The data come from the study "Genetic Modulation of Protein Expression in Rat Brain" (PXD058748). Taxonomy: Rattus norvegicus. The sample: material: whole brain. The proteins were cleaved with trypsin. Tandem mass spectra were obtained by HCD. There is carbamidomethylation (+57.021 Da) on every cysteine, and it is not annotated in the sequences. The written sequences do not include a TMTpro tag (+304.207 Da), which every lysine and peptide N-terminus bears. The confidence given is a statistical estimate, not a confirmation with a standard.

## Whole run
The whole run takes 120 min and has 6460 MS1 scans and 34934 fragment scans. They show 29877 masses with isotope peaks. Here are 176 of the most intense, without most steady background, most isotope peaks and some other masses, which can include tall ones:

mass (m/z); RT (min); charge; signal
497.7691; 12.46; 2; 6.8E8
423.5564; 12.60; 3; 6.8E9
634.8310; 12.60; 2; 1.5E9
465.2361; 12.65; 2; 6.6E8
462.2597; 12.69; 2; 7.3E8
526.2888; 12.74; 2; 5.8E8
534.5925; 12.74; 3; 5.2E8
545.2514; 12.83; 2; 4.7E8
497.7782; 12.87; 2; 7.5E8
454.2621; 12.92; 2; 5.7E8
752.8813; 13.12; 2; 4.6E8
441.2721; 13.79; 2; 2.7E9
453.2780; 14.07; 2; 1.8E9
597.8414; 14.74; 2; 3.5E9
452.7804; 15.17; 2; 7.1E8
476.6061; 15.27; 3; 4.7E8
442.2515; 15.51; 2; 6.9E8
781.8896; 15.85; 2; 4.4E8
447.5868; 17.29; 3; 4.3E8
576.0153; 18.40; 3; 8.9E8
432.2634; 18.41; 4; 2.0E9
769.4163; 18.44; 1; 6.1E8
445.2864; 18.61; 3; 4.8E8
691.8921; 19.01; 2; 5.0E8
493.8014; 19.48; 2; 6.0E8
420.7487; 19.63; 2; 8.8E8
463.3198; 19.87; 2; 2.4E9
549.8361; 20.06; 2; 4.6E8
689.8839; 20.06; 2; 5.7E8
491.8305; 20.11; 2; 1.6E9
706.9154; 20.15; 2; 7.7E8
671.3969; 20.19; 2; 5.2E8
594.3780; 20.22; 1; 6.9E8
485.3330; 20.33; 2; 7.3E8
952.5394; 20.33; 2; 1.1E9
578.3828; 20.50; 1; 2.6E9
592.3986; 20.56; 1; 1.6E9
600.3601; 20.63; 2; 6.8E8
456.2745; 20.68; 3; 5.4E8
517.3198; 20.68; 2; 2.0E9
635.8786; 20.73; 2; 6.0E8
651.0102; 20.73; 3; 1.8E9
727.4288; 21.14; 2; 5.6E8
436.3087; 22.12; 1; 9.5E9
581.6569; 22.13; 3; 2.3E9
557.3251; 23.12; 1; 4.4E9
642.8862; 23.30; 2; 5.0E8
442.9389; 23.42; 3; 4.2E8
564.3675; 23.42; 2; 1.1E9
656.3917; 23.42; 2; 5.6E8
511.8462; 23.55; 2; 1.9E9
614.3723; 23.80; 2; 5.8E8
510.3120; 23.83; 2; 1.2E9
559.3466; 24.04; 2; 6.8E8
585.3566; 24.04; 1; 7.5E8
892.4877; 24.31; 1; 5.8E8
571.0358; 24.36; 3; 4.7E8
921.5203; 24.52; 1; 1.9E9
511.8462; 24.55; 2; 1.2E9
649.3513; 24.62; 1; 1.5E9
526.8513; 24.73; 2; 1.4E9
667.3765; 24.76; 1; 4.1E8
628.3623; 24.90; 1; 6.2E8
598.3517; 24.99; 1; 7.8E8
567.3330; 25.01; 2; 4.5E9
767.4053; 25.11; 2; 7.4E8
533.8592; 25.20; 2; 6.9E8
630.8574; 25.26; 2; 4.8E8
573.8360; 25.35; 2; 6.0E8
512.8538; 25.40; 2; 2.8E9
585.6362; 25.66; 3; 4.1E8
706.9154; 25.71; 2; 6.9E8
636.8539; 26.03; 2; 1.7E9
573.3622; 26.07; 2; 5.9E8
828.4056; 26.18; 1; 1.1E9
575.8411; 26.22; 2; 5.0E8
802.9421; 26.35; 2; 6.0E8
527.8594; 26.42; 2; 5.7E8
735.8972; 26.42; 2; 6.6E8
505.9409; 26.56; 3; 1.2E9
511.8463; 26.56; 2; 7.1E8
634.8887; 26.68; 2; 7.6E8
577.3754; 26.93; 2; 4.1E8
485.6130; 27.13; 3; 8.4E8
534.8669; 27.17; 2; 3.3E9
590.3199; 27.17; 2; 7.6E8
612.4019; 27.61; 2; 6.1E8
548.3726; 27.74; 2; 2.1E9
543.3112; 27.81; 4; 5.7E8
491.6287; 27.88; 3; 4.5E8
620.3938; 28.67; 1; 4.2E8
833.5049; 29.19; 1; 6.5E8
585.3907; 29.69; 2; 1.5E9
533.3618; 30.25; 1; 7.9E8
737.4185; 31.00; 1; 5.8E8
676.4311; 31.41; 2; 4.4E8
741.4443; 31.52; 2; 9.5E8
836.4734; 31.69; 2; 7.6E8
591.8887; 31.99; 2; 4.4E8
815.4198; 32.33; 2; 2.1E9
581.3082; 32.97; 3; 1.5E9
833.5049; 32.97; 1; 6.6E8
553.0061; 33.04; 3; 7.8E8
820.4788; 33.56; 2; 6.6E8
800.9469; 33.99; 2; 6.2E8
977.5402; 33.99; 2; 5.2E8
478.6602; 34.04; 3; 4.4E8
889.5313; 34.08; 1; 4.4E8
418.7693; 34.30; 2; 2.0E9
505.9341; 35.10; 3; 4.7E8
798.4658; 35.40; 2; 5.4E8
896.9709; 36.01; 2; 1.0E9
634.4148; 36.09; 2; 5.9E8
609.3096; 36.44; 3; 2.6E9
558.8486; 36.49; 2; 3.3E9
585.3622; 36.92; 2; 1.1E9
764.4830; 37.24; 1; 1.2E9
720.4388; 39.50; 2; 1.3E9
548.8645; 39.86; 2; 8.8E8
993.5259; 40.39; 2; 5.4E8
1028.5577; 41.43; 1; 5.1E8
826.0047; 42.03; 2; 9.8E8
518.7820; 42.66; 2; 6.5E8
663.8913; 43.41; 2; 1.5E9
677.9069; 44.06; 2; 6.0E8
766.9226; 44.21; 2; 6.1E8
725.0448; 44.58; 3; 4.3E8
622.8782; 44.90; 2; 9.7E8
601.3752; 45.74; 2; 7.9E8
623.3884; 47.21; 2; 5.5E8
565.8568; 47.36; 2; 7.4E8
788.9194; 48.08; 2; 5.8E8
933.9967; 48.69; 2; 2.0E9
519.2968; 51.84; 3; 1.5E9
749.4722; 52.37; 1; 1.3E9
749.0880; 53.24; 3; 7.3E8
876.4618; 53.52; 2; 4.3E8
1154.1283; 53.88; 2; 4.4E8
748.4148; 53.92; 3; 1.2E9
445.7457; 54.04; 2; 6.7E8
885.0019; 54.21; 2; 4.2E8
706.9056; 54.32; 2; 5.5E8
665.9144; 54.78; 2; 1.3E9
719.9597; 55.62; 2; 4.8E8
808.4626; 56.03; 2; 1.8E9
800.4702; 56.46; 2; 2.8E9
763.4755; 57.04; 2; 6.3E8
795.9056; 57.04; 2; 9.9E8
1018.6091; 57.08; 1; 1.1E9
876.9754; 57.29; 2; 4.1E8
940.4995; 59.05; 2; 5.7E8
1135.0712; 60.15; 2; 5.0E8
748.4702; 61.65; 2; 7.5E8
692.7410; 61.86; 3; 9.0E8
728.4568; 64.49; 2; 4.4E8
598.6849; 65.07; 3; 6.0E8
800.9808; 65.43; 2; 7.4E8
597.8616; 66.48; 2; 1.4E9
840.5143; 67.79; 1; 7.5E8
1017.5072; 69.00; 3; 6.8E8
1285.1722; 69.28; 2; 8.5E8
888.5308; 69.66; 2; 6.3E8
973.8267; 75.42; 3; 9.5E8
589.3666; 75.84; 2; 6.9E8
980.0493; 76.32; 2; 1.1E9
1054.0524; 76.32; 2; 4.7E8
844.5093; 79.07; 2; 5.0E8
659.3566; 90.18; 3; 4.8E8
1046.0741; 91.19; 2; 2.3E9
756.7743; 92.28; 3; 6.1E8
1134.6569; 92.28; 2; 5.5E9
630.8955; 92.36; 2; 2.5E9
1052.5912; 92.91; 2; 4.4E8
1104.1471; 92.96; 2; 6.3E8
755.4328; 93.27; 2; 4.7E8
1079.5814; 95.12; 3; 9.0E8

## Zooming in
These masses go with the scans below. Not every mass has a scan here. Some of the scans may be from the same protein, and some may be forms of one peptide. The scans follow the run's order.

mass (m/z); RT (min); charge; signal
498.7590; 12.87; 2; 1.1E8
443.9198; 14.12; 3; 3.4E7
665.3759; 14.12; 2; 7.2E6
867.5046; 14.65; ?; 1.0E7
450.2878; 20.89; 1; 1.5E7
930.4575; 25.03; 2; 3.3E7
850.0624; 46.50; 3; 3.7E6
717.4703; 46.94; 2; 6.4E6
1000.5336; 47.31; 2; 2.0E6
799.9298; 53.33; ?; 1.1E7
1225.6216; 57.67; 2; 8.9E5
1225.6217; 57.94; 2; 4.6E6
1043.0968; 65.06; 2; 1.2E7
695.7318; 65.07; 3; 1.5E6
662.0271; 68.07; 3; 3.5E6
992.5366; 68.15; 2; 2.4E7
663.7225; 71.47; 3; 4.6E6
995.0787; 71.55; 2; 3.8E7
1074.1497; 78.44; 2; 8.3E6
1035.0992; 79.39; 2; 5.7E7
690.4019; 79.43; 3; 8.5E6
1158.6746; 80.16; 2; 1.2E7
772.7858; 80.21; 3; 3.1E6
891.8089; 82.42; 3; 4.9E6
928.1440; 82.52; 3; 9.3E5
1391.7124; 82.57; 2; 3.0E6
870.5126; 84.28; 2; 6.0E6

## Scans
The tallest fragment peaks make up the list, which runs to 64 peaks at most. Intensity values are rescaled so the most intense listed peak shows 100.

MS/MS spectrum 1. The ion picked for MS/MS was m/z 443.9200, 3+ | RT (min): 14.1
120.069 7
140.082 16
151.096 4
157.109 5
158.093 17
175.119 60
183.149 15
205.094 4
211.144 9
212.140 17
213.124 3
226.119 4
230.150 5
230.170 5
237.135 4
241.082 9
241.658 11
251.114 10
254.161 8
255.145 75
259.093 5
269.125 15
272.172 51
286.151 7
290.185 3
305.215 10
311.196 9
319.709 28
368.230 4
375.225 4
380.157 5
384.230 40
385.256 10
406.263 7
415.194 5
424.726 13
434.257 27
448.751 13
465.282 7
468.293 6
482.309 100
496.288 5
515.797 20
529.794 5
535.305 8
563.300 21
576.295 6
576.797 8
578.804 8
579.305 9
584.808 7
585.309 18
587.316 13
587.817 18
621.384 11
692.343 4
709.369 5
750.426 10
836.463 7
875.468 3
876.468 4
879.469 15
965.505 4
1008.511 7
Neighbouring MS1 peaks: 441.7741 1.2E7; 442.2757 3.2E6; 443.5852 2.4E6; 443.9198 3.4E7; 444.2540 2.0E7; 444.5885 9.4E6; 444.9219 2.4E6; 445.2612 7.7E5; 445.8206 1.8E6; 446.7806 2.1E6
Peptide: EEERPLPR
Estimated probability: 99%
Alternatives: none close
From: Potassium voltage-gated channel subfamily A member 3 (Kcna3, P15384)
Fragment annotation:
mz,ion
157.109,y1-H2O+
158.093,y1-NH3+
175.119,y1+
183.149,internal PL-CO
211.144,internal PL
241.082,internal EE-H2O
241.658,y4++
254.161,y2-H2O+
255.145,y2-NH3+
259.093,internal EE
272.172,y2+
286.151,internal ER
305.215,intact tag
311.196,y5-NH3++
319.709,y5++
368.230,y3-NH3+
375.225,y6-H2O++
384.230,y6++
385.256,y3+
406.263,a1+
415.194,internal EER
424.726,b4++
434.257,b1+
448.751,y7++
465.282,y4-NH3+
482.309,y4+
496.288,internal ERPL
529.794,b6++
535.305,a2+
563.300,b2+
621.384,y5-NH3+
692.343,b3+
750.426,y6-NH3+
879.469,y7-NH3+

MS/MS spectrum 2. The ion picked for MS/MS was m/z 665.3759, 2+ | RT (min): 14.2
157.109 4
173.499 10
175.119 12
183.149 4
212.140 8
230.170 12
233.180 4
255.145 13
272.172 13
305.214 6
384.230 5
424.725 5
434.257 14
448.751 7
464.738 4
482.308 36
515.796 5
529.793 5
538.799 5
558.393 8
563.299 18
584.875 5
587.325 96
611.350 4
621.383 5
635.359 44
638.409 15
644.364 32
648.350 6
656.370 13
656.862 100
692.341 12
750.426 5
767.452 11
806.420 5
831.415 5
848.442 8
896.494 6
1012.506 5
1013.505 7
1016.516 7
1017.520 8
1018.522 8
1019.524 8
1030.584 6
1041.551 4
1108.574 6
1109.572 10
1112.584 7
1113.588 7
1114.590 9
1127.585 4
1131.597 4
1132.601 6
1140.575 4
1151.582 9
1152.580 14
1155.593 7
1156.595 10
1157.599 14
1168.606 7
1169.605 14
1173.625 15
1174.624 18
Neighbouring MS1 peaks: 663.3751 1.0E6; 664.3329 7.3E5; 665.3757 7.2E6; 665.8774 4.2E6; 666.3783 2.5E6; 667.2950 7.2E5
Same neutral mass as scan 1, at another charge and at about the same time. Recurring here: that scan's b3+, b4++, b6++, y1+, y2+, y4+, y6++ and y7++.
Peptide: EEERPLPR
Estimated probability: 99%
Alternatives: none close
From: Potassium voltage-gated channel subfamily A member 3 (Kcna3, P15384)
Fragment annotation:
mz,ion
157.109,y1-H2O+
175.119,y1+
255.145,y2-NH3+
272.172,y2+
305.214,intact tag
384.230,y6++
424.725,b4++
434.257,b1+
448.751,y7++
464.738,b5-NH3++
482.308,y4+
529.793,b6++
563.299,b2+
621.383,y5-NH3+
638.409,y5+
656.370,precursor-H2O++
656.862,precursor-NH3++
692.341,b3+
750.426,y6-NH3+
767.452,y6+
831.415,b4-NH3+
848.442,b4+
896.494,y7+
1041.551,b6-NH3+

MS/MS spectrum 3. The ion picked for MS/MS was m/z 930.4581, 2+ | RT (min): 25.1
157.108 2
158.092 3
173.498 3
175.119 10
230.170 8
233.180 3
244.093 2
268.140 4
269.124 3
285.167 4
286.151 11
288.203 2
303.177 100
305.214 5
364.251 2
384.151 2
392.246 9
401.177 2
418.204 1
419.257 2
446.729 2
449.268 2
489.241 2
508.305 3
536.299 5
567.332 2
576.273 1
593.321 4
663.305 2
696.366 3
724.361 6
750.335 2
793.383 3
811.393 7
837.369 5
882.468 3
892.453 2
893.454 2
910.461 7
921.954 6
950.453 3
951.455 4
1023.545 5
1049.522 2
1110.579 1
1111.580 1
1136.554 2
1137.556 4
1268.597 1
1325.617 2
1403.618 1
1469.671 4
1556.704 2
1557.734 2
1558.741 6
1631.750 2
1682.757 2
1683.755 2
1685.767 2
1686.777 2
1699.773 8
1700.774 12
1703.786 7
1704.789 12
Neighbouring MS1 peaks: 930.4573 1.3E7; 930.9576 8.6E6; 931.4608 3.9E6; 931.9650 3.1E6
Peptide: SGSGMSVISSSSADQR
Estimated probability: 99%
Alternatives: none close
From: Intersectin-1 (Itsn1, Q9WVE9)
Fragment annotation:
mz,ion
157.108,y1-H2O+
158.092,y1-NH3+
175.119,y1+
244.093,internal DQ
285.167,y2-H2O+
286.151,y2-NH3+
303.177,y2+
305.214,intact tag
364.251,a1+
392.246,b1+
401.177,y3-NH3+
418.204,y3+
449.268,b2+
489.241,y4+
508.305,a3+
536.299,b3+
576.273,y5+
593.321,b4+
663.305,y6+
696.366,a5+
724.361,b5+
750.335,y7+
793.383,b6-H2O+
811.393,b6+
837.369,y8+
882.468,a7+
892.453,b7-H2O+
893.454,b7-H2O+ isotope
910.461,b7+
950.453,y9+
951.455,y9+ isotope
1023.545,b8+
1049.522,y10+
1110.579,b9+
1111.580,b9+ isotope
1136.554,y11+
1557.734,b14+

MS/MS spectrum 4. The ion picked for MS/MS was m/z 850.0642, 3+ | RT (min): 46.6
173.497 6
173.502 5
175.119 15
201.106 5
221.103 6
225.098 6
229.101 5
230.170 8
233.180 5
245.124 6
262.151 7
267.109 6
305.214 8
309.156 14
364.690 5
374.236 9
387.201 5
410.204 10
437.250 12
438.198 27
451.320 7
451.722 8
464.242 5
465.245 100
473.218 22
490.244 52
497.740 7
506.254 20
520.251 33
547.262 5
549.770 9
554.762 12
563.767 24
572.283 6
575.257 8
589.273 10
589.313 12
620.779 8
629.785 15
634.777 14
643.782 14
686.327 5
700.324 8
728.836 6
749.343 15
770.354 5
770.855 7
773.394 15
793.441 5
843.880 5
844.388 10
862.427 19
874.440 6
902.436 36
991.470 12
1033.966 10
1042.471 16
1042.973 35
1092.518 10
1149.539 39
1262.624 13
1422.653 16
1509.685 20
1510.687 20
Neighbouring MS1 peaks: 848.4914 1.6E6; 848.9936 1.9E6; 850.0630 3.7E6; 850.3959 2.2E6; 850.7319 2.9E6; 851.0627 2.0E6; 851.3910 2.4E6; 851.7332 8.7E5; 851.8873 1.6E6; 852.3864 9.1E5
Peptide: CPPNEHSCLGTELCVPMSR
Estimated probability: 99%
Alternatives: none close
From: Prolow-density lipoprotein receptor-related protein 1 (Lrp1, G3V928)
Fragment annotation:
mz,ion
175.119,y1+
201.106,internal PM-CO
225.098,internal HS
229.101,internal PM
245.124,y2-NH3+
262.151,y2+
267.109,internal EH
305.214,intact tag
309.156,internal PPN
437.250,a1+
438.198,internal PPNE
465.245,b1+
473.218,y4-NH3+
490.244,y4+
520.251,b6++
554.762,b7-H2O++
563.767,b7++
572.283,y5-NH3+
575.257,internal PPNEH
589.313,y5+
634.777,b8-H2O++
643.782,b8++
700.324,b9++
728.836,b10++
749.343,y6+
770.354,b11-H2O++
770.855,b11-H2O++ isotope
773.394,b4+
843.880,b12++
844.388,precursor-NH3+++
862.427,y7+
874.440,a5+
902.436,b5+
991.470,y8+
1033.966,y18-NH3++
1042.471,y18++
1042.973,y18++ isotope
1092.518,y9+
1149.539,y10+
1262.624,y11+
1422.653,y12+
1509.685,y13+
1510.687,y13+ isotope

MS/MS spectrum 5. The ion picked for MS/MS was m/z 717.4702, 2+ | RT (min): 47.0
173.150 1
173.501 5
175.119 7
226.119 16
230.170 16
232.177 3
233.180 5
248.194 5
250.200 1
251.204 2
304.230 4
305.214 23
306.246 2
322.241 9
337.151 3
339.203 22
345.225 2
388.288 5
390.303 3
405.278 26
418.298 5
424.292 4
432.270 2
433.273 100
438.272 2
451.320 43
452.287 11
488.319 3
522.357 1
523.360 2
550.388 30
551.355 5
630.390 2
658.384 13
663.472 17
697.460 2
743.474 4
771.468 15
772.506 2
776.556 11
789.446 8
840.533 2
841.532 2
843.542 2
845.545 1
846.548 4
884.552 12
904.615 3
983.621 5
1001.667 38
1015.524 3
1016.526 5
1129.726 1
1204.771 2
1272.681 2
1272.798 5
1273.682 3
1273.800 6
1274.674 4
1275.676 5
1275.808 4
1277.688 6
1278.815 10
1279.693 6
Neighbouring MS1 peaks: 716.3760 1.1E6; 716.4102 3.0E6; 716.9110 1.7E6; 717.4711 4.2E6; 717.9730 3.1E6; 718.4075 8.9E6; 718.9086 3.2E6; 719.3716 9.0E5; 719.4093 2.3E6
Peptide: QPQLIVK
Estimated probability: 50%
Alternatives: QPQLLVK, probability 50%
From: Protocadherin 7 (Pcdh7, A0A8I6AB03)
Fragment annotation (first sequence):
mz,ion
226.119,internal PQ
305.214,intact tag
339.203,internal PQL
405.278,a1+
433.273,b1+
451.320,y1+
452.287,internal PQLI
550.388,y2+
551.355,internal PQLIV
630.390,a3+
658.384,b3+
663.472,y3+
743.474,a4+
771.468,b4+
776.556,y4+
884.552,b5+
904.615,y5+
983.621,b6+
1001.667,y6+

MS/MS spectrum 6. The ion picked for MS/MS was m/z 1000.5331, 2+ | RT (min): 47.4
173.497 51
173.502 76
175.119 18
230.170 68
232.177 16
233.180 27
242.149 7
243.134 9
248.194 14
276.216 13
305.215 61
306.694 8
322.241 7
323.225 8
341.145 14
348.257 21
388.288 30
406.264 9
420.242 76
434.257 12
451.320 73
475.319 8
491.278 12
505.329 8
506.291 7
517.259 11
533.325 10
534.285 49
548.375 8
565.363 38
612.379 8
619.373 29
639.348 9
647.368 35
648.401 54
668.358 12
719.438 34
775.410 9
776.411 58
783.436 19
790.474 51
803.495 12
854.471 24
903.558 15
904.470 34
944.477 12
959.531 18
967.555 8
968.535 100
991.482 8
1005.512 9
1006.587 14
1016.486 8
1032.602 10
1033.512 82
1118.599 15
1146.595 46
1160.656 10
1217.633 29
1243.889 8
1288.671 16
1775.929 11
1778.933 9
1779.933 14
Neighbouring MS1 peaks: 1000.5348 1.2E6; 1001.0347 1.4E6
Peptide: DNLEQEIAAM[Oxidation]NK
Estimated probability: 99%
Alternatives: none close
From: Mitofusin-2 (Mfn2, Q8R500)
Fragment annotation:
mz,ion
243.134,internal LE
305.215,intact tag
420.242,b1+
451.320,y1+
506.291,a2+
517.259,b2-NH3+
534.285,b2+
565.363,y2+
619.373,a3+
647.368,b3+
648.401,y3-CH4SO+
719.438,y4-CH4SO+
776.411,b4+
783.436,y4+
790.474,y5-CH4SO+
854.471,y5+
903.558,y6-CH4SO+
904.470,b5+
967.555,y6+
968.535,precursor-CH4SO++
1005.512,a6+
1016.486,b6-NH3+
1032.602,y7-CH4SO+
1033.512,b6+
1118.599,a7+
1146.595,b7+
1160.656,y8-CH4SO+
1217.633,b8+
1288.671,b9+

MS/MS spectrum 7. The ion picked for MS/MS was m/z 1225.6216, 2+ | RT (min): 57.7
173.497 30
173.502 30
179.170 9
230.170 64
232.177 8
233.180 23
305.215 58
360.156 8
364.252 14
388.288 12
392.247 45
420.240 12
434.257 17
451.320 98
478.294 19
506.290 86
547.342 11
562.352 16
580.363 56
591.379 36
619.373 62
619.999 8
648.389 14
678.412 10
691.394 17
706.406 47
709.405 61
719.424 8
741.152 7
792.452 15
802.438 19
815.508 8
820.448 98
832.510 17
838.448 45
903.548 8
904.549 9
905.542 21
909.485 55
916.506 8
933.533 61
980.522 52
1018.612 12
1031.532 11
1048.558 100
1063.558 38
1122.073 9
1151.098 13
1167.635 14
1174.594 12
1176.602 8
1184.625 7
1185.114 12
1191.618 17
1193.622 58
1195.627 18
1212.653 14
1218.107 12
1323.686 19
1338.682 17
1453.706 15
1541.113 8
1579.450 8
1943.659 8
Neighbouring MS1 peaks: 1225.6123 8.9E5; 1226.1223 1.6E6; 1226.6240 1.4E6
Peptide: SNLSNIDFQM[Oxidation]AAEEEK
Estimated probability: 99%
Alternatives: none close
From: Adenylosuccinate lyase (Adsl, A6HSY1)
Fragment annotation:
mz,ion
305.215,intact tag
364.252,a1+
392.247,b1+
451.320,y1+
478.294,a2+
506.290,b2+
562.352,y2-H2O+
580.363,y2+
591.379,a3+
619.373,b3+
678.412,a4+
691.394,y3-H2O+
706.406,b4+
709.405,y3+
792.452,a5+
802.438,b5-H2O+
820.448,b5+
838.448,y4+
905.542,a6+
909.485,y5+
916.506,b6-NH3+
933.533,b6+
980.522,y6+
1031.532,b7-NH3+
1048.558,b7+
1063.558,y7-CH4SO+
1167.635,a8+
1191.618,y8-CH4SO+
1193.622,precursor-CH4SO++
1195.627,b8+
1323.686,b9+
1338.682,y9-CH4SO+
1453.706,b10-NH3+

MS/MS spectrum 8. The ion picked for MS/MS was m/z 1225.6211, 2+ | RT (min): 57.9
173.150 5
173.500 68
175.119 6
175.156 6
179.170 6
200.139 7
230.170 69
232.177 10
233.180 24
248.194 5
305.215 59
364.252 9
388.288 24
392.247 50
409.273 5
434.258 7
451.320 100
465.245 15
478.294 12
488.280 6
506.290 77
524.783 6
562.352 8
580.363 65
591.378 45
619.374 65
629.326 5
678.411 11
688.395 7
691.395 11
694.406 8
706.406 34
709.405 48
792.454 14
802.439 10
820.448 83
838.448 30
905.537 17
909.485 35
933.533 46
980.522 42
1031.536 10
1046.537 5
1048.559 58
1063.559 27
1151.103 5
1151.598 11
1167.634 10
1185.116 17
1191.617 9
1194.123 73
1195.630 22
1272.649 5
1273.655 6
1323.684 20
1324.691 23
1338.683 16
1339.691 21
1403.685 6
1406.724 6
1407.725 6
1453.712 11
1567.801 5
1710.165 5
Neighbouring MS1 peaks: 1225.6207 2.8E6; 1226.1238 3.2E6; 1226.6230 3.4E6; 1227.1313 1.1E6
The same precursor as scan 7 and at about the same time. Recurring here: scan 7's b8+, b9+, y1+, y2+, y3+, y4+, y5+ and y6+.
Peptide: SNLSNIDFQM[Oxidation]AAEEEK
Estimated probability: 99%
Alternatives: none close
From: Adenylosuccinate lyase (Adsl, A6HSY1)
Fragment annotation:
mz,ion
305.215,intact tag
364.252,a1+
392.247,b1+
451.320,y1+
478.294,a2+
488.280,b2-H2O+
506.290,b2+
562.352,y2-H2O+
580.363,y2+
591.378,a3+
619.374,b3+
678.411,a4+
688.395,b4-H2O+
691.395,y3-H2O+
706.406,b4+
709.405,y3+
792.454,a5+
802.439,b5-H2O+
820.448,b5+
838.448,y4+
905.537,a6+
909.485,y5+
933.533,b6+
980.522,y6+
1031.536,b7-NH3+
1048.559,b7+
1063.559,y7-CH4SO+
1167.634,a8+
1191.617,y8-CH4SO+
1195.630,b8+
1323.684,b9+
1324.691,b9+ isotope
1338.683,y9-CH4SO+
1339.691,y9-CH4SO+ isotope
1406.724,b10-CH4SO+
1407.725,b10-CH4SO+ isotope
1453.712,y10-CH4SO+

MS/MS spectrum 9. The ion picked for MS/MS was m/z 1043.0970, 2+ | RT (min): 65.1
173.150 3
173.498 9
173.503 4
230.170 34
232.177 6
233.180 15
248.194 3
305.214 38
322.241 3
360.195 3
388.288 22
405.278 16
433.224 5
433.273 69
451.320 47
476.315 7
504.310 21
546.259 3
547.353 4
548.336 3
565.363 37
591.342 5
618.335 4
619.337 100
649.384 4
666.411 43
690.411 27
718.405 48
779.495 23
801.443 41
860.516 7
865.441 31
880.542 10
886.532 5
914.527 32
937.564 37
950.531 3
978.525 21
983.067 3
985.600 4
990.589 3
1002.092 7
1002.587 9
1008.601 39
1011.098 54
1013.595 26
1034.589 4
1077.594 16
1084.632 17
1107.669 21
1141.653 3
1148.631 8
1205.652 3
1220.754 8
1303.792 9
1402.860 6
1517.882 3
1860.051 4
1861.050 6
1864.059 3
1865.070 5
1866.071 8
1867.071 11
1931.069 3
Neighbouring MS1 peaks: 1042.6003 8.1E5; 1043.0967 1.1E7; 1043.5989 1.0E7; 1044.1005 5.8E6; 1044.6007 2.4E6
Peptide: QADVM[Oxidation]IVAGTLTNK
Estimated probability: 99%
Alternatives: none close
From: NADH dehydrogenase [ubiquinone] iron-sulfur protein 7, mitochondrial (Ndufs7, F7ELE5)
Fragment annotation:
mz,ion
305.214,intact tag
360.195,internal VM[Oxidation]I
405.278,a1+
433.273,b1+
451.320,y1+
476.315,a2+
504.310,b2+
547.353,y2-H2O+
548.336,y2-NH3+
565.363,y2+
591.342,a3+
619.337,b3+
649.384,y3-NH3+
666.411,y3+
690.411,a4+
718.405,b4+
779.495,y4+
801.443,b5-CH4SO+
865.441,b5+
880.542,y5+
914.527,b6-CH4SO+
937.564,y6+
950.531,a6+
978.525,b6+
990.589,y7-H2O+
1008.601,y7+
1011.098,precursor-CH4SO++
1013.595,b7-CH4SO+
1034.589,precursor-NH3++
1077.594,b7+
1084.632,b8-CH4SO+
1107.669,y8+
1141.653,b9-CH4SO+
1148.631,b8+
1205.652,b9+
1220.754,y9+
1303.792,y10-CH4SO+
1402.860,y11-CH4SO+
1517.882,y12-CH4SO+

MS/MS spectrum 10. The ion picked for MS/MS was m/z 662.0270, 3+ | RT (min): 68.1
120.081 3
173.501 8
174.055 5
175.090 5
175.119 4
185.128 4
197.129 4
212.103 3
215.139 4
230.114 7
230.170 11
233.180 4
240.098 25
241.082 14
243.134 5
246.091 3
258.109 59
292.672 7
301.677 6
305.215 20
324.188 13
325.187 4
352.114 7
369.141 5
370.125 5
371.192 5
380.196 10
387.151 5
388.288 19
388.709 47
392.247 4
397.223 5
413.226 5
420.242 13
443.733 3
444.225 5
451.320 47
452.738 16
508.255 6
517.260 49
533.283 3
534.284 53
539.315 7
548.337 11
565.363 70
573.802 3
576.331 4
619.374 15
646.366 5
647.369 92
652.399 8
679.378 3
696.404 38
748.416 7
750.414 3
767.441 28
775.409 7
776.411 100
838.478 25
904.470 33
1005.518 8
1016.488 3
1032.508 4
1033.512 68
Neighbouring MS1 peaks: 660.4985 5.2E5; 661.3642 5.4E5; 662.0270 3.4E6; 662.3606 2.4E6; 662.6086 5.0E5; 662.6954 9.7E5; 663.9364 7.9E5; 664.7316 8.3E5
Against scan 6, the neutral mass is about 15.99 Da lighter. Shared peaks include scan 6's b1+, b2+, b3+, b4+, b5+, b6+, y1+ and y2+. Shifted by that mass: that scan's y4+ to 767.441, y5+ to 838.478.
Peptide: DNLEQEIAAMNK
Estimated probability: 99%
Alternatives: none close
From: Mitofusin-2 (Mfn2, Q8R500)
Fragment annotation:
mz,ion
185.128,internal IA
215.139,internal LE-CO
230.114,internal EQ-CO
240.098,internal EQ-H2O
243.134,internal LE
246.091,internal MN
258.109,internal EQ
305.215,intact tag
369.141,internal EQE-H2O
371.192,internal LEQ
387.151,internal EQE
392.247,a1+
420.242,b1+
451.320,y1+
517.260,b2-NH3+
534.284,b2+
548.337,y2-NH3+
565.363,y2+
619.374,a3+
647.369,b3+
679.378,y3-NH3+
696.404,y3+
748.416,a4+
750.414,y4-NH3+
767.441,y4+
776.411,b4+
838.478,y5+
904.470,b5+
1005.518,a6+
1016.488,b6-NH3+
1033.512,b6+

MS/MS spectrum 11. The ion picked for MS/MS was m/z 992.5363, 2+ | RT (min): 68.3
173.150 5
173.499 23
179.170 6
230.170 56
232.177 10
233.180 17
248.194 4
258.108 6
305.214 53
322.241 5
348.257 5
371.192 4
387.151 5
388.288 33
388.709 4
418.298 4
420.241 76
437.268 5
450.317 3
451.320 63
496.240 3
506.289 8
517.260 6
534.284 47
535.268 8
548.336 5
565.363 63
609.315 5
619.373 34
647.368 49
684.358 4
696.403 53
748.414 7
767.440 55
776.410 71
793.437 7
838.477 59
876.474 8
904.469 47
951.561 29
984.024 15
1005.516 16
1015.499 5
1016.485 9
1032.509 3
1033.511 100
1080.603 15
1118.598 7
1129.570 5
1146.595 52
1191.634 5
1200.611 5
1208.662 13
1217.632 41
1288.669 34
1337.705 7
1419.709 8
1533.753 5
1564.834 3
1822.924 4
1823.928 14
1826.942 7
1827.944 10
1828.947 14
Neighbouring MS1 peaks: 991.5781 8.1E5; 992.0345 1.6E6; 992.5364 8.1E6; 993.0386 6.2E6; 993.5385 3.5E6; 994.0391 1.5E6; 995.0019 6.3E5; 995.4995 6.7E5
Same neutral mass as scan 10, at another charge and at about the same time. The peaks in common include scan 10's b4+, b5+, b6+, y1+, y2+, y3+, y4+ and y5+.
Peptide: DNLEQEIAAMNK
Estimated probability: 99%
Alternatives: none close
From: Mitofusin-2 (Mfn2, Q8R500)
Fragment annotation:
mz,ion
258.108,internal EQ
305.214,intact tag
371.192,internal LEQ
387.151,internal EQE
420.241,b1+
451.320,y1+
506.289,a2+
517.260,b2-NH3+
534.284,b2+
548.336,y2-NH3+
565.363,y2+
619.373,a3+
647.368,b3+
696.403,y3+
748.414,a4+
767.440,y4+
776.410,b4+
838.477,y5+
876.474,a5+
904.469,b5+
951.561,y6+
984.024,precursor-NH3++
1005.516,a6+
1015.499,b6-H2O+
1016.485,b6-NH3+
1033.511,b6+
1080.603,y7+
1118.598,a7+
1129.570,b7-NH3+
1146.595,b7+
1191.634,y8-NH3+
1200.611,b8-NH3+
1208.662,y8+
1217.632,b8+
1288.669,b9+
1337.705,y9+
1419.709,b10+
1533.753,b11+
1564.834,y11+

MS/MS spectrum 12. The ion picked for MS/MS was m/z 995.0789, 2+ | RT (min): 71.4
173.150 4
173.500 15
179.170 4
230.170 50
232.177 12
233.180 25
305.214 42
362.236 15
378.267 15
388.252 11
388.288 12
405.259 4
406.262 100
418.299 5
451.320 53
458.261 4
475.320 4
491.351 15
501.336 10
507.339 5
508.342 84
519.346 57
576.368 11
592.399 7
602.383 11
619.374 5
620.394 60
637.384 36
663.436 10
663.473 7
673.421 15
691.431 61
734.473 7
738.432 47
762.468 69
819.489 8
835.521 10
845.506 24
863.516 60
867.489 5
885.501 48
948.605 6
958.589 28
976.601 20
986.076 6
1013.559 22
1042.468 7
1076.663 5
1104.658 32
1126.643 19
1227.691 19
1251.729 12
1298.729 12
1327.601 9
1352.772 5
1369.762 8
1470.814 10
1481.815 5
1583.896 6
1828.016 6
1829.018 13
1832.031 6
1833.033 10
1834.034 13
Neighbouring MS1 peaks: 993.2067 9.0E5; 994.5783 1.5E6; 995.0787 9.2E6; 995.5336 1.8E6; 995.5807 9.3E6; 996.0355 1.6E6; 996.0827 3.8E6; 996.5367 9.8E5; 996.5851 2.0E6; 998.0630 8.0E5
Peptide: TITAATLQFTEGK
Estimated probability: 99%
Alternatives: none close
From: Spectrin beta chain (LOC314251, A6HCB4)
Fragment annotation:
mz,ion
305.214,intact tag
378.267,a1+
406.262,b1+
451.320,y1+
491.351,a2+
501.336,b2-H2O+
508.342,y2+
519.346,b2+
592.399,a3+
602.383,b3-H2O+
619.374,y3-H2O+
620.394,b3+
637.384,y3+
663.436,a4+
673.421,b4-H2O+
691.431,b4+
734.473,a5+
738.432,y4+
762.468,b5+
835.521,a6+
845.506,b6-H2O+
863.516,b6+
867.489,y5-H2O+
885.501,y5+
948.605,a7+
958.589,b7-H2O+
976.601,b7+
986.076,precursor-H2O++
1013.559,y6+
1076.663,a8+
1104.658,b8+
1126.643,y7+
1227.691,y8+
1251.729,b9+
1298.729,y9+
1352.772,b10+
1369.762,y10+
1470.814,y11+
1481.815,b11+
1583.896,y12+

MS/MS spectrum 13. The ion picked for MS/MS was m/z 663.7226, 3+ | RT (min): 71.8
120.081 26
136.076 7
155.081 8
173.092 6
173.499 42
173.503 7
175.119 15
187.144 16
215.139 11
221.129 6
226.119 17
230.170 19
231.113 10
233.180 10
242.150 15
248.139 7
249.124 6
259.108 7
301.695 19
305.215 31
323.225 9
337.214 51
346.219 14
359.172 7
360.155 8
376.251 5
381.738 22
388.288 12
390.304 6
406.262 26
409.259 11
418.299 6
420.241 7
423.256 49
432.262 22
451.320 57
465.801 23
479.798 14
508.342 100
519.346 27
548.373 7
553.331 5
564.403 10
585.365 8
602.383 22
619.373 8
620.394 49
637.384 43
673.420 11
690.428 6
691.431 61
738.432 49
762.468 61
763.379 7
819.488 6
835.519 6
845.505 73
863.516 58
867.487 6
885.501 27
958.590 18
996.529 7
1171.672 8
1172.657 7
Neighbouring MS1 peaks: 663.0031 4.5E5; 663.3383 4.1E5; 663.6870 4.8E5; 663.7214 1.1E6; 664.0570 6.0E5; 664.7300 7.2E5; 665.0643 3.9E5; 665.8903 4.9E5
The same neutral mass as scan 12, in a different charge state and at about the same time. Recurring here: that scan's b4+, b5+, b6+, y1+, y2+, y3+, y4+ and y5+.
Peptide: TITAATLQFTEGK
Estimated probability: 99%
Alternatives: none close
From: Spectrin beta chain (LOC314251, A6HCB4)
Fragment annotation:
mz,ion
120.081,imm F
155.081,internal TA-H2O
173.092,internal TA
187.144,internal IT-CO
215.139,internal IT
221.129,internal FT-CO
231.113,internal FT-H2O
242.150,internal LQ
249.124,internal FT
305.215,intact tag
406.262,b1+
451.320,y1+
508.342,y2+
519.346,b2+
602.383,b3-H2O+
619.373,y3-H2O+
620.394,b3+
637.384,y3+
673.420,b4-H2O+
691.431,b4+
738.432,y4+
762.468,b5+
835.519,a6+
845.505,b6-H2O+
863.516,b6+
867.487,y5-H2O+
885.501,y5+
958.590,b7-H2O+
996.529,y6-NH3+

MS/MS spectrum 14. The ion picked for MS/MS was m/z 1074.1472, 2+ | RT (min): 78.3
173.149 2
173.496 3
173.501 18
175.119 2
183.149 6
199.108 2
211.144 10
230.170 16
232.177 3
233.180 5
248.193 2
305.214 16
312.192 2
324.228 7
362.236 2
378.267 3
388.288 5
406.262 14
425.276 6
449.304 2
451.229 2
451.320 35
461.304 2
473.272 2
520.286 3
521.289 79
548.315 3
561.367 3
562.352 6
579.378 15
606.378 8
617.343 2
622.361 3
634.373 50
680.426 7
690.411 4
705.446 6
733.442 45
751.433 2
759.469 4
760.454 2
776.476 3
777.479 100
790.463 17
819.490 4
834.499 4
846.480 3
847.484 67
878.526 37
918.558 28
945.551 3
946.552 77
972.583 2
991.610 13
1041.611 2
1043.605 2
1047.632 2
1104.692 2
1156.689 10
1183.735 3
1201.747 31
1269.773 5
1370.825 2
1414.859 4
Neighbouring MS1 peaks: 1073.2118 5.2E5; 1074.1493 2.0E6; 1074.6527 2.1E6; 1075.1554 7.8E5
Peptide: TDIVGGVPIITPTQK
Estimated probability: 99%
Alternatives: none close
From: Pleckstrin homology domain containing A1 (Plekha1, A0A8I5ZUX8)
Fragment annotation:
mz,ion
183.149,internal PI-CO
199.108,internal TP
211.144,internal PI
305.214,intact tag
312.192,internal ITP
324.228,internal PII
378.267,a1+
406.262,b1+
425.276,internal PIIT
451.320,y1+
521.289,b2+
561.367,y2-H2O+
562.352,y2-NH3+
579.378,y2+
606.378,a3+
634.373,b3+
680.426,y3+
705.446,a4+
733.442,b4+
759.469,y4-H2O+
760.454,y4-NH3+
777.479,y4+
790.463,b5+
819.490,a6+
847.484,b6+
878.526,y5+
918.558,a7+
946.552,b7+
991.610,y6+
1043.605,b8+
1104.692,y7+
1156.689,b9+
1183.735,y8-H2O+
1201.747,y8+
1269.773,b10+
1370.825,b11+
1414.859,y11+

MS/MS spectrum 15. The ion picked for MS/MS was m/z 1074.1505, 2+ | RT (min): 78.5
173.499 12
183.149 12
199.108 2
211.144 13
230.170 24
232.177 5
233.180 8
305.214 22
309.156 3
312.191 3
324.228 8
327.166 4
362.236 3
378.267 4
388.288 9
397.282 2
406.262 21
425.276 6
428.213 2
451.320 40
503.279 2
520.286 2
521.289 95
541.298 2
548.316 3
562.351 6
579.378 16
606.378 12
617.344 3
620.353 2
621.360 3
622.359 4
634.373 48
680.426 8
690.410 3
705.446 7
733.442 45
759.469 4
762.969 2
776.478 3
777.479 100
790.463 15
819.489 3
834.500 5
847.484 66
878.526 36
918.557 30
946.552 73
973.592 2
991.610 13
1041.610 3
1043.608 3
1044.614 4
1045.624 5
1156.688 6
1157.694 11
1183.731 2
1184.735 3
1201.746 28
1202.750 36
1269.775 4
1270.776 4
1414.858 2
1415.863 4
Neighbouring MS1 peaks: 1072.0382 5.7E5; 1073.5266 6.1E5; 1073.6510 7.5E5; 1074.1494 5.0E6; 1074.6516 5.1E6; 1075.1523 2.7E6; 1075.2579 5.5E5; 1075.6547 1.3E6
Same precursor as scan 14 and at about the same time. Recurring here: scan 14's y1+, y2+, y3+, y4+, y5+, y6+, y8+ and y11+.
Peptide: TDIVGGVPIITPTQK
Estimated probability: 99%
Alternatives: none close
From: Pleckstrin homology domain containing A1 (Plekha1, A0A8I5ZUX8)
Fragment annotation:
mz,ion
183.149,internal PI-CO
199.108,internal TP
211.144,internal PI
305.214,intact tag
309.156,internal PTQ-H2O
312.191,internal ITP
324.228,internal PII
327.166,internal PTQ
378.267,a1+
406.262,b1+
425.276,internal PIIT
428.213,internal TPTQ
451.320,y1+
503.279,b2-H2O+
521.289,b2+
562.351,y2-NH3+
579.378,y2+
606.378,a3+
634.373,b3+
680.426,y3+
705.446,a4+
733.442,b4+
759.469,y4-H2O+
777.479,y4+
790.463,b5+
819.489,a6+
847.484,b6+
878.526,y5+
918.557,a7+
946.552,b7+
973.592,y6-H2O+
991.610,y6+
1043.608,b8+
1044.614,b8+ isotope
1045.624,b8+ 2nd isotope
1156.688,b9+
1183.731,y8-H2O+
1201.746,y8+
1202.750,y8+ isotope
1269.775,b10+
1270.776,b10+ isotope
1414.858,y11+
1415.863,y11+ isotope

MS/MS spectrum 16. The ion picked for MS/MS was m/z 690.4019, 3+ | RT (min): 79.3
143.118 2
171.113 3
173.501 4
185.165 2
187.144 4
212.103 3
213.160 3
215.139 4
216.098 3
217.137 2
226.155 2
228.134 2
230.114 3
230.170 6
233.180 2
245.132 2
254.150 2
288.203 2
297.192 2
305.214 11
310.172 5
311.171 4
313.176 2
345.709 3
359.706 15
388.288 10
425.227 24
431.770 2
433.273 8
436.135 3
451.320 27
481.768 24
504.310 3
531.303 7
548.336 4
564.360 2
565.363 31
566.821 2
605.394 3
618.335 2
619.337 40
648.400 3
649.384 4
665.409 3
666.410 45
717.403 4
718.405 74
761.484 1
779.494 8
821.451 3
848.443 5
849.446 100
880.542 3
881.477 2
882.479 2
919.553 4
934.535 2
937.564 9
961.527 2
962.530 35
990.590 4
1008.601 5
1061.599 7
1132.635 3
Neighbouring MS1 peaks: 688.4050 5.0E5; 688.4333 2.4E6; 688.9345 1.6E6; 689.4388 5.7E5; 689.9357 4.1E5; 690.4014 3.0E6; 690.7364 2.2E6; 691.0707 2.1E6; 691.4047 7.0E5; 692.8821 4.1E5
Relative to scan 9, the neutral mass is about 16.00 Da lighter. The peaks in common include that scan's b4+, y1+, y2+, y3+, y4+, y5+, y6+ and y7+. Moved by the same mass: scan 9's b5+ to 849.446, b6+ to 962.530, b7+ to 1061.599, b8+ to 1132.635.
Peptide: QADVMIVAGTLTNK
Estimated probability: 99%
Alternatives: none close
From: NADH dehydrogenase [ubiquinone] iron-sulfur protein 7, mitochondrial (Ndufs7, F7ELE5)
Fragment annotation:
mz,ion
143.118,internal VA-CO
171.113,internal VA
185.165,internal IV-CO
187.144,internal TL-CO
212.103,internal AGT-H2O
213.160,internal IV
215.139,internal TL
216.098,internal TN
217.137,internal MI-CO
228.134,internal VAG
230.114,internal AGT
245.132,internal MI
305.214,intact tag
431.770,y5-H2O++
433.273,b1+
451.320,y1+
504.310,b2+
548.336,y2-NH3+
565.363,y2+
619.337,b3+
648.400,y3-H2O+
649.384,y3-NH3+
666.410,y3+
718.405,b4+
761.484,y4-H2O+
779.494,y4+
821.451,a5+
849.446,b5+
880.542,y5+
919.553,y6-H2O+
934.535,a6+
937.564,y6+
962.530,b6+
990.590,y7-H2O+
1008.601,y7+
1061.599,b7+
1132.635,b8+

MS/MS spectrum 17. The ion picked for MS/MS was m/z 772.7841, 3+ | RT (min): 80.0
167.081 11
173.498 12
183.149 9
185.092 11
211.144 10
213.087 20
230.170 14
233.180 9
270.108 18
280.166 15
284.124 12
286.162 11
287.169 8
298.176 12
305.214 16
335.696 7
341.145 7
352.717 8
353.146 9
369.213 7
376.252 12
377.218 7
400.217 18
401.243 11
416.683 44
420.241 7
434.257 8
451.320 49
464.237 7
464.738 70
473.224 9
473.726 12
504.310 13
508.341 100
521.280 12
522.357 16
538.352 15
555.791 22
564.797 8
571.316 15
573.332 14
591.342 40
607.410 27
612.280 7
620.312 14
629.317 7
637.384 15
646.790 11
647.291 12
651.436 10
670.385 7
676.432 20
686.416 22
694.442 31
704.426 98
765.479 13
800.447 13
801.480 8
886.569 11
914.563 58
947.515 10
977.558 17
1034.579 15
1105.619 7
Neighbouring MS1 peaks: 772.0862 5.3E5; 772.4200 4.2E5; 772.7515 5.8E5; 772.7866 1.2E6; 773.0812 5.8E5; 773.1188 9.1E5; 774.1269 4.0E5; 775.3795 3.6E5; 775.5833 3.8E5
Peptide: AQSLPLPSLAGPDASVGK
Estimated probability: 99%
Alternatives: none close
From: Spectrin beta chain (LOC314251, A6HCB4)
Fragment annotation:
mz,ion
167.081,internal PS-H2O
183.149,internal LP-CO
185.092,internal PS
211.144,internal LP
213.087,internal PD
270.108,internal GPD
280.166,internal SLP-H2O
284.124,internal PDA
298.176,internal SLP
305.214,intact tag
341.145,internal AGPD
369.213,internal PSLA
376.252,b1+
451.320,y1+
504.310,b2+
508.341,y2+
573.332,b3-H2O+
591.342,b3+
607.410,y3+
676.432,y4-H2O+
686.416,b4-H2O+
694.442,y4+
704.426,b4+
765.479,y5+
801.480,b5+
886.569,a6+
914.563,b6+
977.558,y7+
1034.579,y8+
1105.619,y9+

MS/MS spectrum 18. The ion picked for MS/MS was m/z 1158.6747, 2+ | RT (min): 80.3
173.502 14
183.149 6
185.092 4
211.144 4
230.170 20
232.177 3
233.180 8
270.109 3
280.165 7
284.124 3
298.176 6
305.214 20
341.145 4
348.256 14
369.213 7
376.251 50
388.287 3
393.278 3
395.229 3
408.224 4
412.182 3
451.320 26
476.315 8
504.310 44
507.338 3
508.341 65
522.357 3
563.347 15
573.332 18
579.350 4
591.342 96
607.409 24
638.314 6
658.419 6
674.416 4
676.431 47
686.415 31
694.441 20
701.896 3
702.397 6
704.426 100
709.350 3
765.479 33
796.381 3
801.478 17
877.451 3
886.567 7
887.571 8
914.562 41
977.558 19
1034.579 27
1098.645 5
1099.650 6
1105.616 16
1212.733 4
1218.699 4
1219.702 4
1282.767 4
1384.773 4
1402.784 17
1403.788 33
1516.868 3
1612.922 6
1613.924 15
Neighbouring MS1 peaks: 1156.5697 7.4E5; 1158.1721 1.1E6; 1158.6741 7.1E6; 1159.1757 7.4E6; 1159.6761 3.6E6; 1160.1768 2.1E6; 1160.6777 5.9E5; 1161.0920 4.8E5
Same neutral mass as scan 17, at another charge and at about the same time. The peaks in common include scan 17's y1+, y2+, y3+, y4+, y5+, y7+, y8+ and y9+.
Peptide: AQSLPLPSLAGPDASVGK
Estimated probability: 99%
Alternatives: none close
From: Spectrin beta chain (LOC314251, A6HCB4)
Fragment annotation:
mz,ion
183.149,internal LP-CO
185.092,internal PS
211.144,internal LP
270.109,internal GPD
280.165,internal SLP-H2O
284.124,internal PDA
298.176,internal SLP
305.214,intact tag
341.145,internal AGPD
348.256,a1+
369.213,internal PSLA
376.251,b1+
395.229,internal PLPS
451.320,y1+
476.315,a2+
504.310,b2+
508.341,y2+
563.347,a3+
573.332,b3-H2O+
579.350,internal PLPSLA
591.342,b3+
607.409,y3+
676.431,y4-H2O+
686.415,b4-H2O+
694.441,y4+
701.896,y12++
704.426,b4+
765.479,y5+
801.478,b5+
886.567,a6+
914.562,b6+
977.558,y7+
1034.579,y8+
1098.645,b8+
1099.650,b8+ isotope
1105.616,y9+
1218.699,y10+
1219.702,y10+ isotope
1282.767,b10+
1384.773,y12-H2O+
1402.784,y12+
1612.922,y14+

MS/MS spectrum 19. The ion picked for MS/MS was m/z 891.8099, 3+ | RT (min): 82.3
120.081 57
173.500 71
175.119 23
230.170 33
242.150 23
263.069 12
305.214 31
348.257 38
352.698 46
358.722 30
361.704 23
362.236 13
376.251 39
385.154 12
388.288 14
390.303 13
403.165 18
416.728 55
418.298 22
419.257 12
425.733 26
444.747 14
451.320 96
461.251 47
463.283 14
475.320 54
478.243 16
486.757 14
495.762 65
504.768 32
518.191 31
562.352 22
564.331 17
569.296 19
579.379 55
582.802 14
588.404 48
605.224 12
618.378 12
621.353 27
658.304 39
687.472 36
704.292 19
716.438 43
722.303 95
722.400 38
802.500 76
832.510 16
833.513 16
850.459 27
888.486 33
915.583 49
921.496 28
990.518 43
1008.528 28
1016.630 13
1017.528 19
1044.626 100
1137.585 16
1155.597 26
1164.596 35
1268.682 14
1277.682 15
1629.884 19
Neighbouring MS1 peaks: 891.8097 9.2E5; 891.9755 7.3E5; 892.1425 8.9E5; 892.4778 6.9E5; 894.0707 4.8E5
Peptide: GTTGTQASFLQLFEGDHQK
Estimated probability: 99%
Alternatives: none close
From: Adenylosuccinate lyase (Adsl, A6HSY1)
Fragment annotation:
mz,ion
120.081,imm F
305.214,intact tag
358.722,y3++
362.236,b1+
444.747,y5++
451.320,y1+
463.283,b2+
562.352,y2-NH3+
564.331,b3+
579.379,y2+
582.802,y7++
621.353,b4+
716.438,y3+
722.400,b5+
850.459,b6+
888.486,y5+
921.496,b7+
990.518,b8-H2O+
1008.528,b8+
1017.528,y6+
1137.585,b9-H2O+
1155.597,b9+
1164.596,y7+
1268.682,b10+
1277.682,y8+

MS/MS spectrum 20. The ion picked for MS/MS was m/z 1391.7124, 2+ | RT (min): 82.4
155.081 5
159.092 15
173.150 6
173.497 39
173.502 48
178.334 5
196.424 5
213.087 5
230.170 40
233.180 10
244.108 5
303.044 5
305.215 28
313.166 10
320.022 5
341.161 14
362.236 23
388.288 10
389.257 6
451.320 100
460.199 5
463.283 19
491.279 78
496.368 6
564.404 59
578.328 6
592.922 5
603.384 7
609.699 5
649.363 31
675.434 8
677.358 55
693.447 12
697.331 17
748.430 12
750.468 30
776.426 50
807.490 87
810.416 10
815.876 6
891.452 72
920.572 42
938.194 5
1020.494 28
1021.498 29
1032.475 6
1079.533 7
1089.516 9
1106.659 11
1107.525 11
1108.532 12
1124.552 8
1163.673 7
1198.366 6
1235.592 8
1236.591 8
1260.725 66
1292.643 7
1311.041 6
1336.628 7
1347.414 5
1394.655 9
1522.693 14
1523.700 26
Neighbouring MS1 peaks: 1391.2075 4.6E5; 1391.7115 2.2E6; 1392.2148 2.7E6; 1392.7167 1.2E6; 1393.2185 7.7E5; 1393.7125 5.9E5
Peptide: GEWVDESQTGEPGWLGGELK
Estimated probability: 99%
Alternatives: none close
From: a variant or close relative of Intersectin-1 (Itsn1, Q9WVE9)
Fragment annotation:
mz,ion
155.081,internal PG
159.092,imm W
244.108,internal GW
305.215,intact tag
341.161,internal PGW
362.236,b1+
451.320,y1+
463.283,a2+
491.279,b2+
564.404,y2+
649.363,a3+
675.434,y3-H2O+
677.358,b3+
693.447,y3+
748.430,a4+
750.468,y4+
776.426,b4+
807.490,y5+
891.452,b5+
920.572,y6+
1020.494,b6+
1021.498,b6+ isotope
1079.533,a7+
1089.516,b7-H2O+
1106.659,y7+
1107.525,b7+
1108.532,b7+ isotope
1163.673,y8+
1235.592,b8+
1236.591,b8+ isotope
1260.725,y9+
1336.628,b9+
1522.693,b11+

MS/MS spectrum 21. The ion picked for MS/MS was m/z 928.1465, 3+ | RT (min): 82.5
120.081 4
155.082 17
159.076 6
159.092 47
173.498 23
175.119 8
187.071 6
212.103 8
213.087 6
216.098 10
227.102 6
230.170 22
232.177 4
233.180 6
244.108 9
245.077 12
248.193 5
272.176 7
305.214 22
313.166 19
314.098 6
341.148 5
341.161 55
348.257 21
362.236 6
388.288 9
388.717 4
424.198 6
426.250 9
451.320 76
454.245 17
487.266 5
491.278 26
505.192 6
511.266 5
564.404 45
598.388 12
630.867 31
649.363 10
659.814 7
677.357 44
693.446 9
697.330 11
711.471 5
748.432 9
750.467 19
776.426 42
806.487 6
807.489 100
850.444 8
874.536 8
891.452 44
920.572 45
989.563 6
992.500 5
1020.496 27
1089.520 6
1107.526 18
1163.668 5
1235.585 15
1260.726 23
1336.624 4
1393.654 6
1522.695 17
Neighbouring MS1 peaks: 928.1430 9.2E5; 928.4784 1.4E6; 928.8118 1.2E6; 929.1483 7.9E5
Same neutral mass as scan 20, in a different charge state and at about the same time. The peaks in common include scan 20's y1+, y2+, y3+, y4+, y5+, y6+, y8+ and y9+.
Peptide: GEWVDESQTGEPGWLGGELK
Estimated probability: 99%
Alternatives: none close
From: a variant or close relative of Intersectin-1 (Itsn1, Q9WVE9)
Fragment annotation:
mz,ion
155.082,internal PG
159.076,internal TG
159.092,imm W
187.071,internal GE
216.098,internal SQ
227.102,internal EP
244.108,internal GW
245.077,internal DE
305.214,intact tag
341.148,internal GEPG
341.161,internal PGW
362.236,b1+
451.320,y1+
454.245,internal PGWL
491.278,b2+
511.266,internal PGWLG
564.404,y2+
630.867,y9++
649.363,a3+
677.357,b3+
693.446,y3+
748.432,a4+
750.467,y4+
776.426,b4+
807.489,y5+
891.452,b5+
920.572,y6+
992.500,a6+
1020.496,b6+
1089.520,b7-H2O+
1107.526,b7+
1163.668,y8+
1235.585,b8+
1260.726,y9+
1336.624,b9+
1393.654,b10+
1522.695,b11+

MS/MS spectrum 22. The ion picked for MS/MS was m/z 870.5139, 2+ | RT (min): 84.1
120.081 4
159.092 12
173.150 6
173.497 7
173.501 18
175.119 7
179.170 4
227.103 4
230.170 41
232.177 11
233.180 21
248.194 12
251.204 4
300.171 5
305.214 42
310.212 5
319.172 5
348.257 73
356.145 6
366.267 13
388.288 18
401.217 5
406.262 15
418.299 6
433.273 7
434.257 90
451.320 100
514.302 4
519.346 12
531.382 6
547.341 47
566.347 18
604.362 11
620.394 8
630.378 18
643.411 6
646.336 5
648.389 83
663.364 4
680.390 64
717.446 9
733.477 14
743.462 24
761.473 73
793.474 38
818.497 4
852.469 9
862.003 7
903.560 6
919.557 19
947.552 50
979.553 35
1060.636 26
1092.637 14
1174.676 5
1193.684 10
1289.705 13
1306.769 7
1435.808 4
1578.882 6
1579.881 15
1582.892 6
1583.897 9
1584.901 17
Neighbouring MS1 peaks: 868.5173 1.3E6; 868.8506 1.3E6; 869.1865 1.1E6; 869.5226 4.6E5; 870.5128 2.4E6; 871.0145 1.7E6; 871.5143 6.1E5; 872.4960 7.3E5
Peptide: ELTLWINDK
Estimated probability: 99%
Alternatives: none close
From: Spectrin beta chain (LOC314251, A6HCB4)
Fragment annotation:
mz,ion
159.092,imm W
300.171,internal LW
305.214,intact tag
401.217,internal TLW
406.262,a1+
434.257,b1+
451.320,y1+
514.302,internal LTLW
519.346,a2+
547.341,b2+
566.347,y2+
620.394,a3+
630.378,b3-H2O+
648.389,b3+
663.364,y3-NH3+
680.390,y3+
733.477,a4+
743.462,b4-H2O+
761.473,b4+
793.474,y4+
862.003,precursor-NH3++
919.557,a5+
947.552,b5+
979.553,y5+
1060.636,b6+
1092.637,y6+
1174.676,b7+
1193.684,y7+
1289.705,b8+
1306.769,y8+

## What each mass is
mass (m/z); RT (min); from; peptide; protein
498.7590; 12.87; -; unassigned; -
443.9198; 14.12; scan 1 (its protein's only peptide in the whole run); EEERPLPR; Kcna3 (rests on one peptide)
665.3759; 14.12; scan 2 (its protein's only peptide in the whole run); EEERPLPR; Kcna3 (rests on one peptide)
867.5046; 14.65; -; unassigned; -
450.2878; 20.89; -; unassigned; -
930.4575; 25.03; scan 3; SGSGMSVISSSSADQR; Itsn1
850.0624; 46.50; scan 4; CPPNEHSCLGTELCVPMSR; Lrp1
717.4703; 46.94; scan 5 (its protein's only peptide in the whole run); QPQLIVK (I or L uncertain); Pcdh7 (rests on one peptide)
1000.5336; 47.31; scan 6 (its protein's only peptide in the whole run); DNLEQEIAAM[Oxidation]NK; Mfn2 (rests on one peptide)
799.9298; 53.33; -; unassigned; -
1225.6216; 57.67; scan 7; SNLSNIDFQM[Oxidation]AAEEEK; Adsl
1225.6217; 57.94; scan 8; SNLSNIDFQM[Oxidation]AAEEEK; Adsl
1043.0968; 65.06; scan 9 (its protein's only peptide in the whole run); QADVM[Oxidation]IVAGTLTNK; Ndufs7 (rests on one peptide)
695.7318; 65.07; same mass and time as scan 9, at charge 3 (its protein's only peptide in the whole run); QADVM[Oxidation]IVAGTLTNK; Ndufs7 (rests on one peptide)
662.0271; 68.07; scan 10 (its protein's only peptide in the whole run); DNLEQEIAAMNK; Mfn2 (rests on one peptide)
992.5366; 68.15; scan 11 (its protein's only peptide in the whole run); DNLEQEIAAMNK; Mfn2 (rests on one peptide)
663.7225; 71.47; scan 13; TITAATLQFTEGK; Spectrin beta chain (A6HCB4)
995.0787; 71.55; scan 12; TITAATLQFTEGK; Spectrin beta chain (A6HCB4)
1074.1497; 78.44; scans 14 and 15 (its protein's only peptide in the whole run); TDIVGGVPIITPTQK; Plekha1 (rests on one peptide)
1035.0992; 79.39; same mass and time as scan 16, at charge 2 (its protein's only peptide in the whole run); QADVMIVAGTLTNK; Ndufs7 (rests on one peptide)
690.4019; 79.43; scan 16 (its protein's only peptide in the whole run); QADVMIVAGTLTNK; Ndufs7 (rests on one peptide)
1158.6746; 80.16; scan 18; AQSLPLPSLAGPDASVGK; Spectrin beta chain (A6HCB4)
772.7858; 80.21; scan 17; AQSLPLPSLAGPDASVGK; Spectrin beta chain (A6HCB4)
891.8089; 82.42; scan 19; GTTGTQASFLQLFEGDHQK; Adsl
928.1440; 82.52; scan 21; GEWVDESQTGEPGWLGGELK; a variant or close relative of Itsn1
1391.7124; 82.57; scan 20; GEWVDESQTGEPGWLGGELK; a variant or close relative of Itsn1
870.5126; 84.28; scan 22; ELTLWINDK; Spectrin beta chain (A6HCB4)

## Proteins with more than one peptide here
- Scans 3, 20 and 21: 2 peptides of Intersectin-1 (Itsn1, Q9WVE9) or of its close relatives.
- Scans 7, 8 and 19: 2 peptides of Adenylosuccinate lyase (Adsl, A6HSY1). These scans cover residues 67-82 and 200-218 of its 484 residues.
- Scans 12, 13, 17, 18 and 22: 3 peptides of Spectrin beta chain (LOC314251, A6HCB4). These scans cover residues 586-598, 1285-1293 and 2316-2333 of its 2347 residues.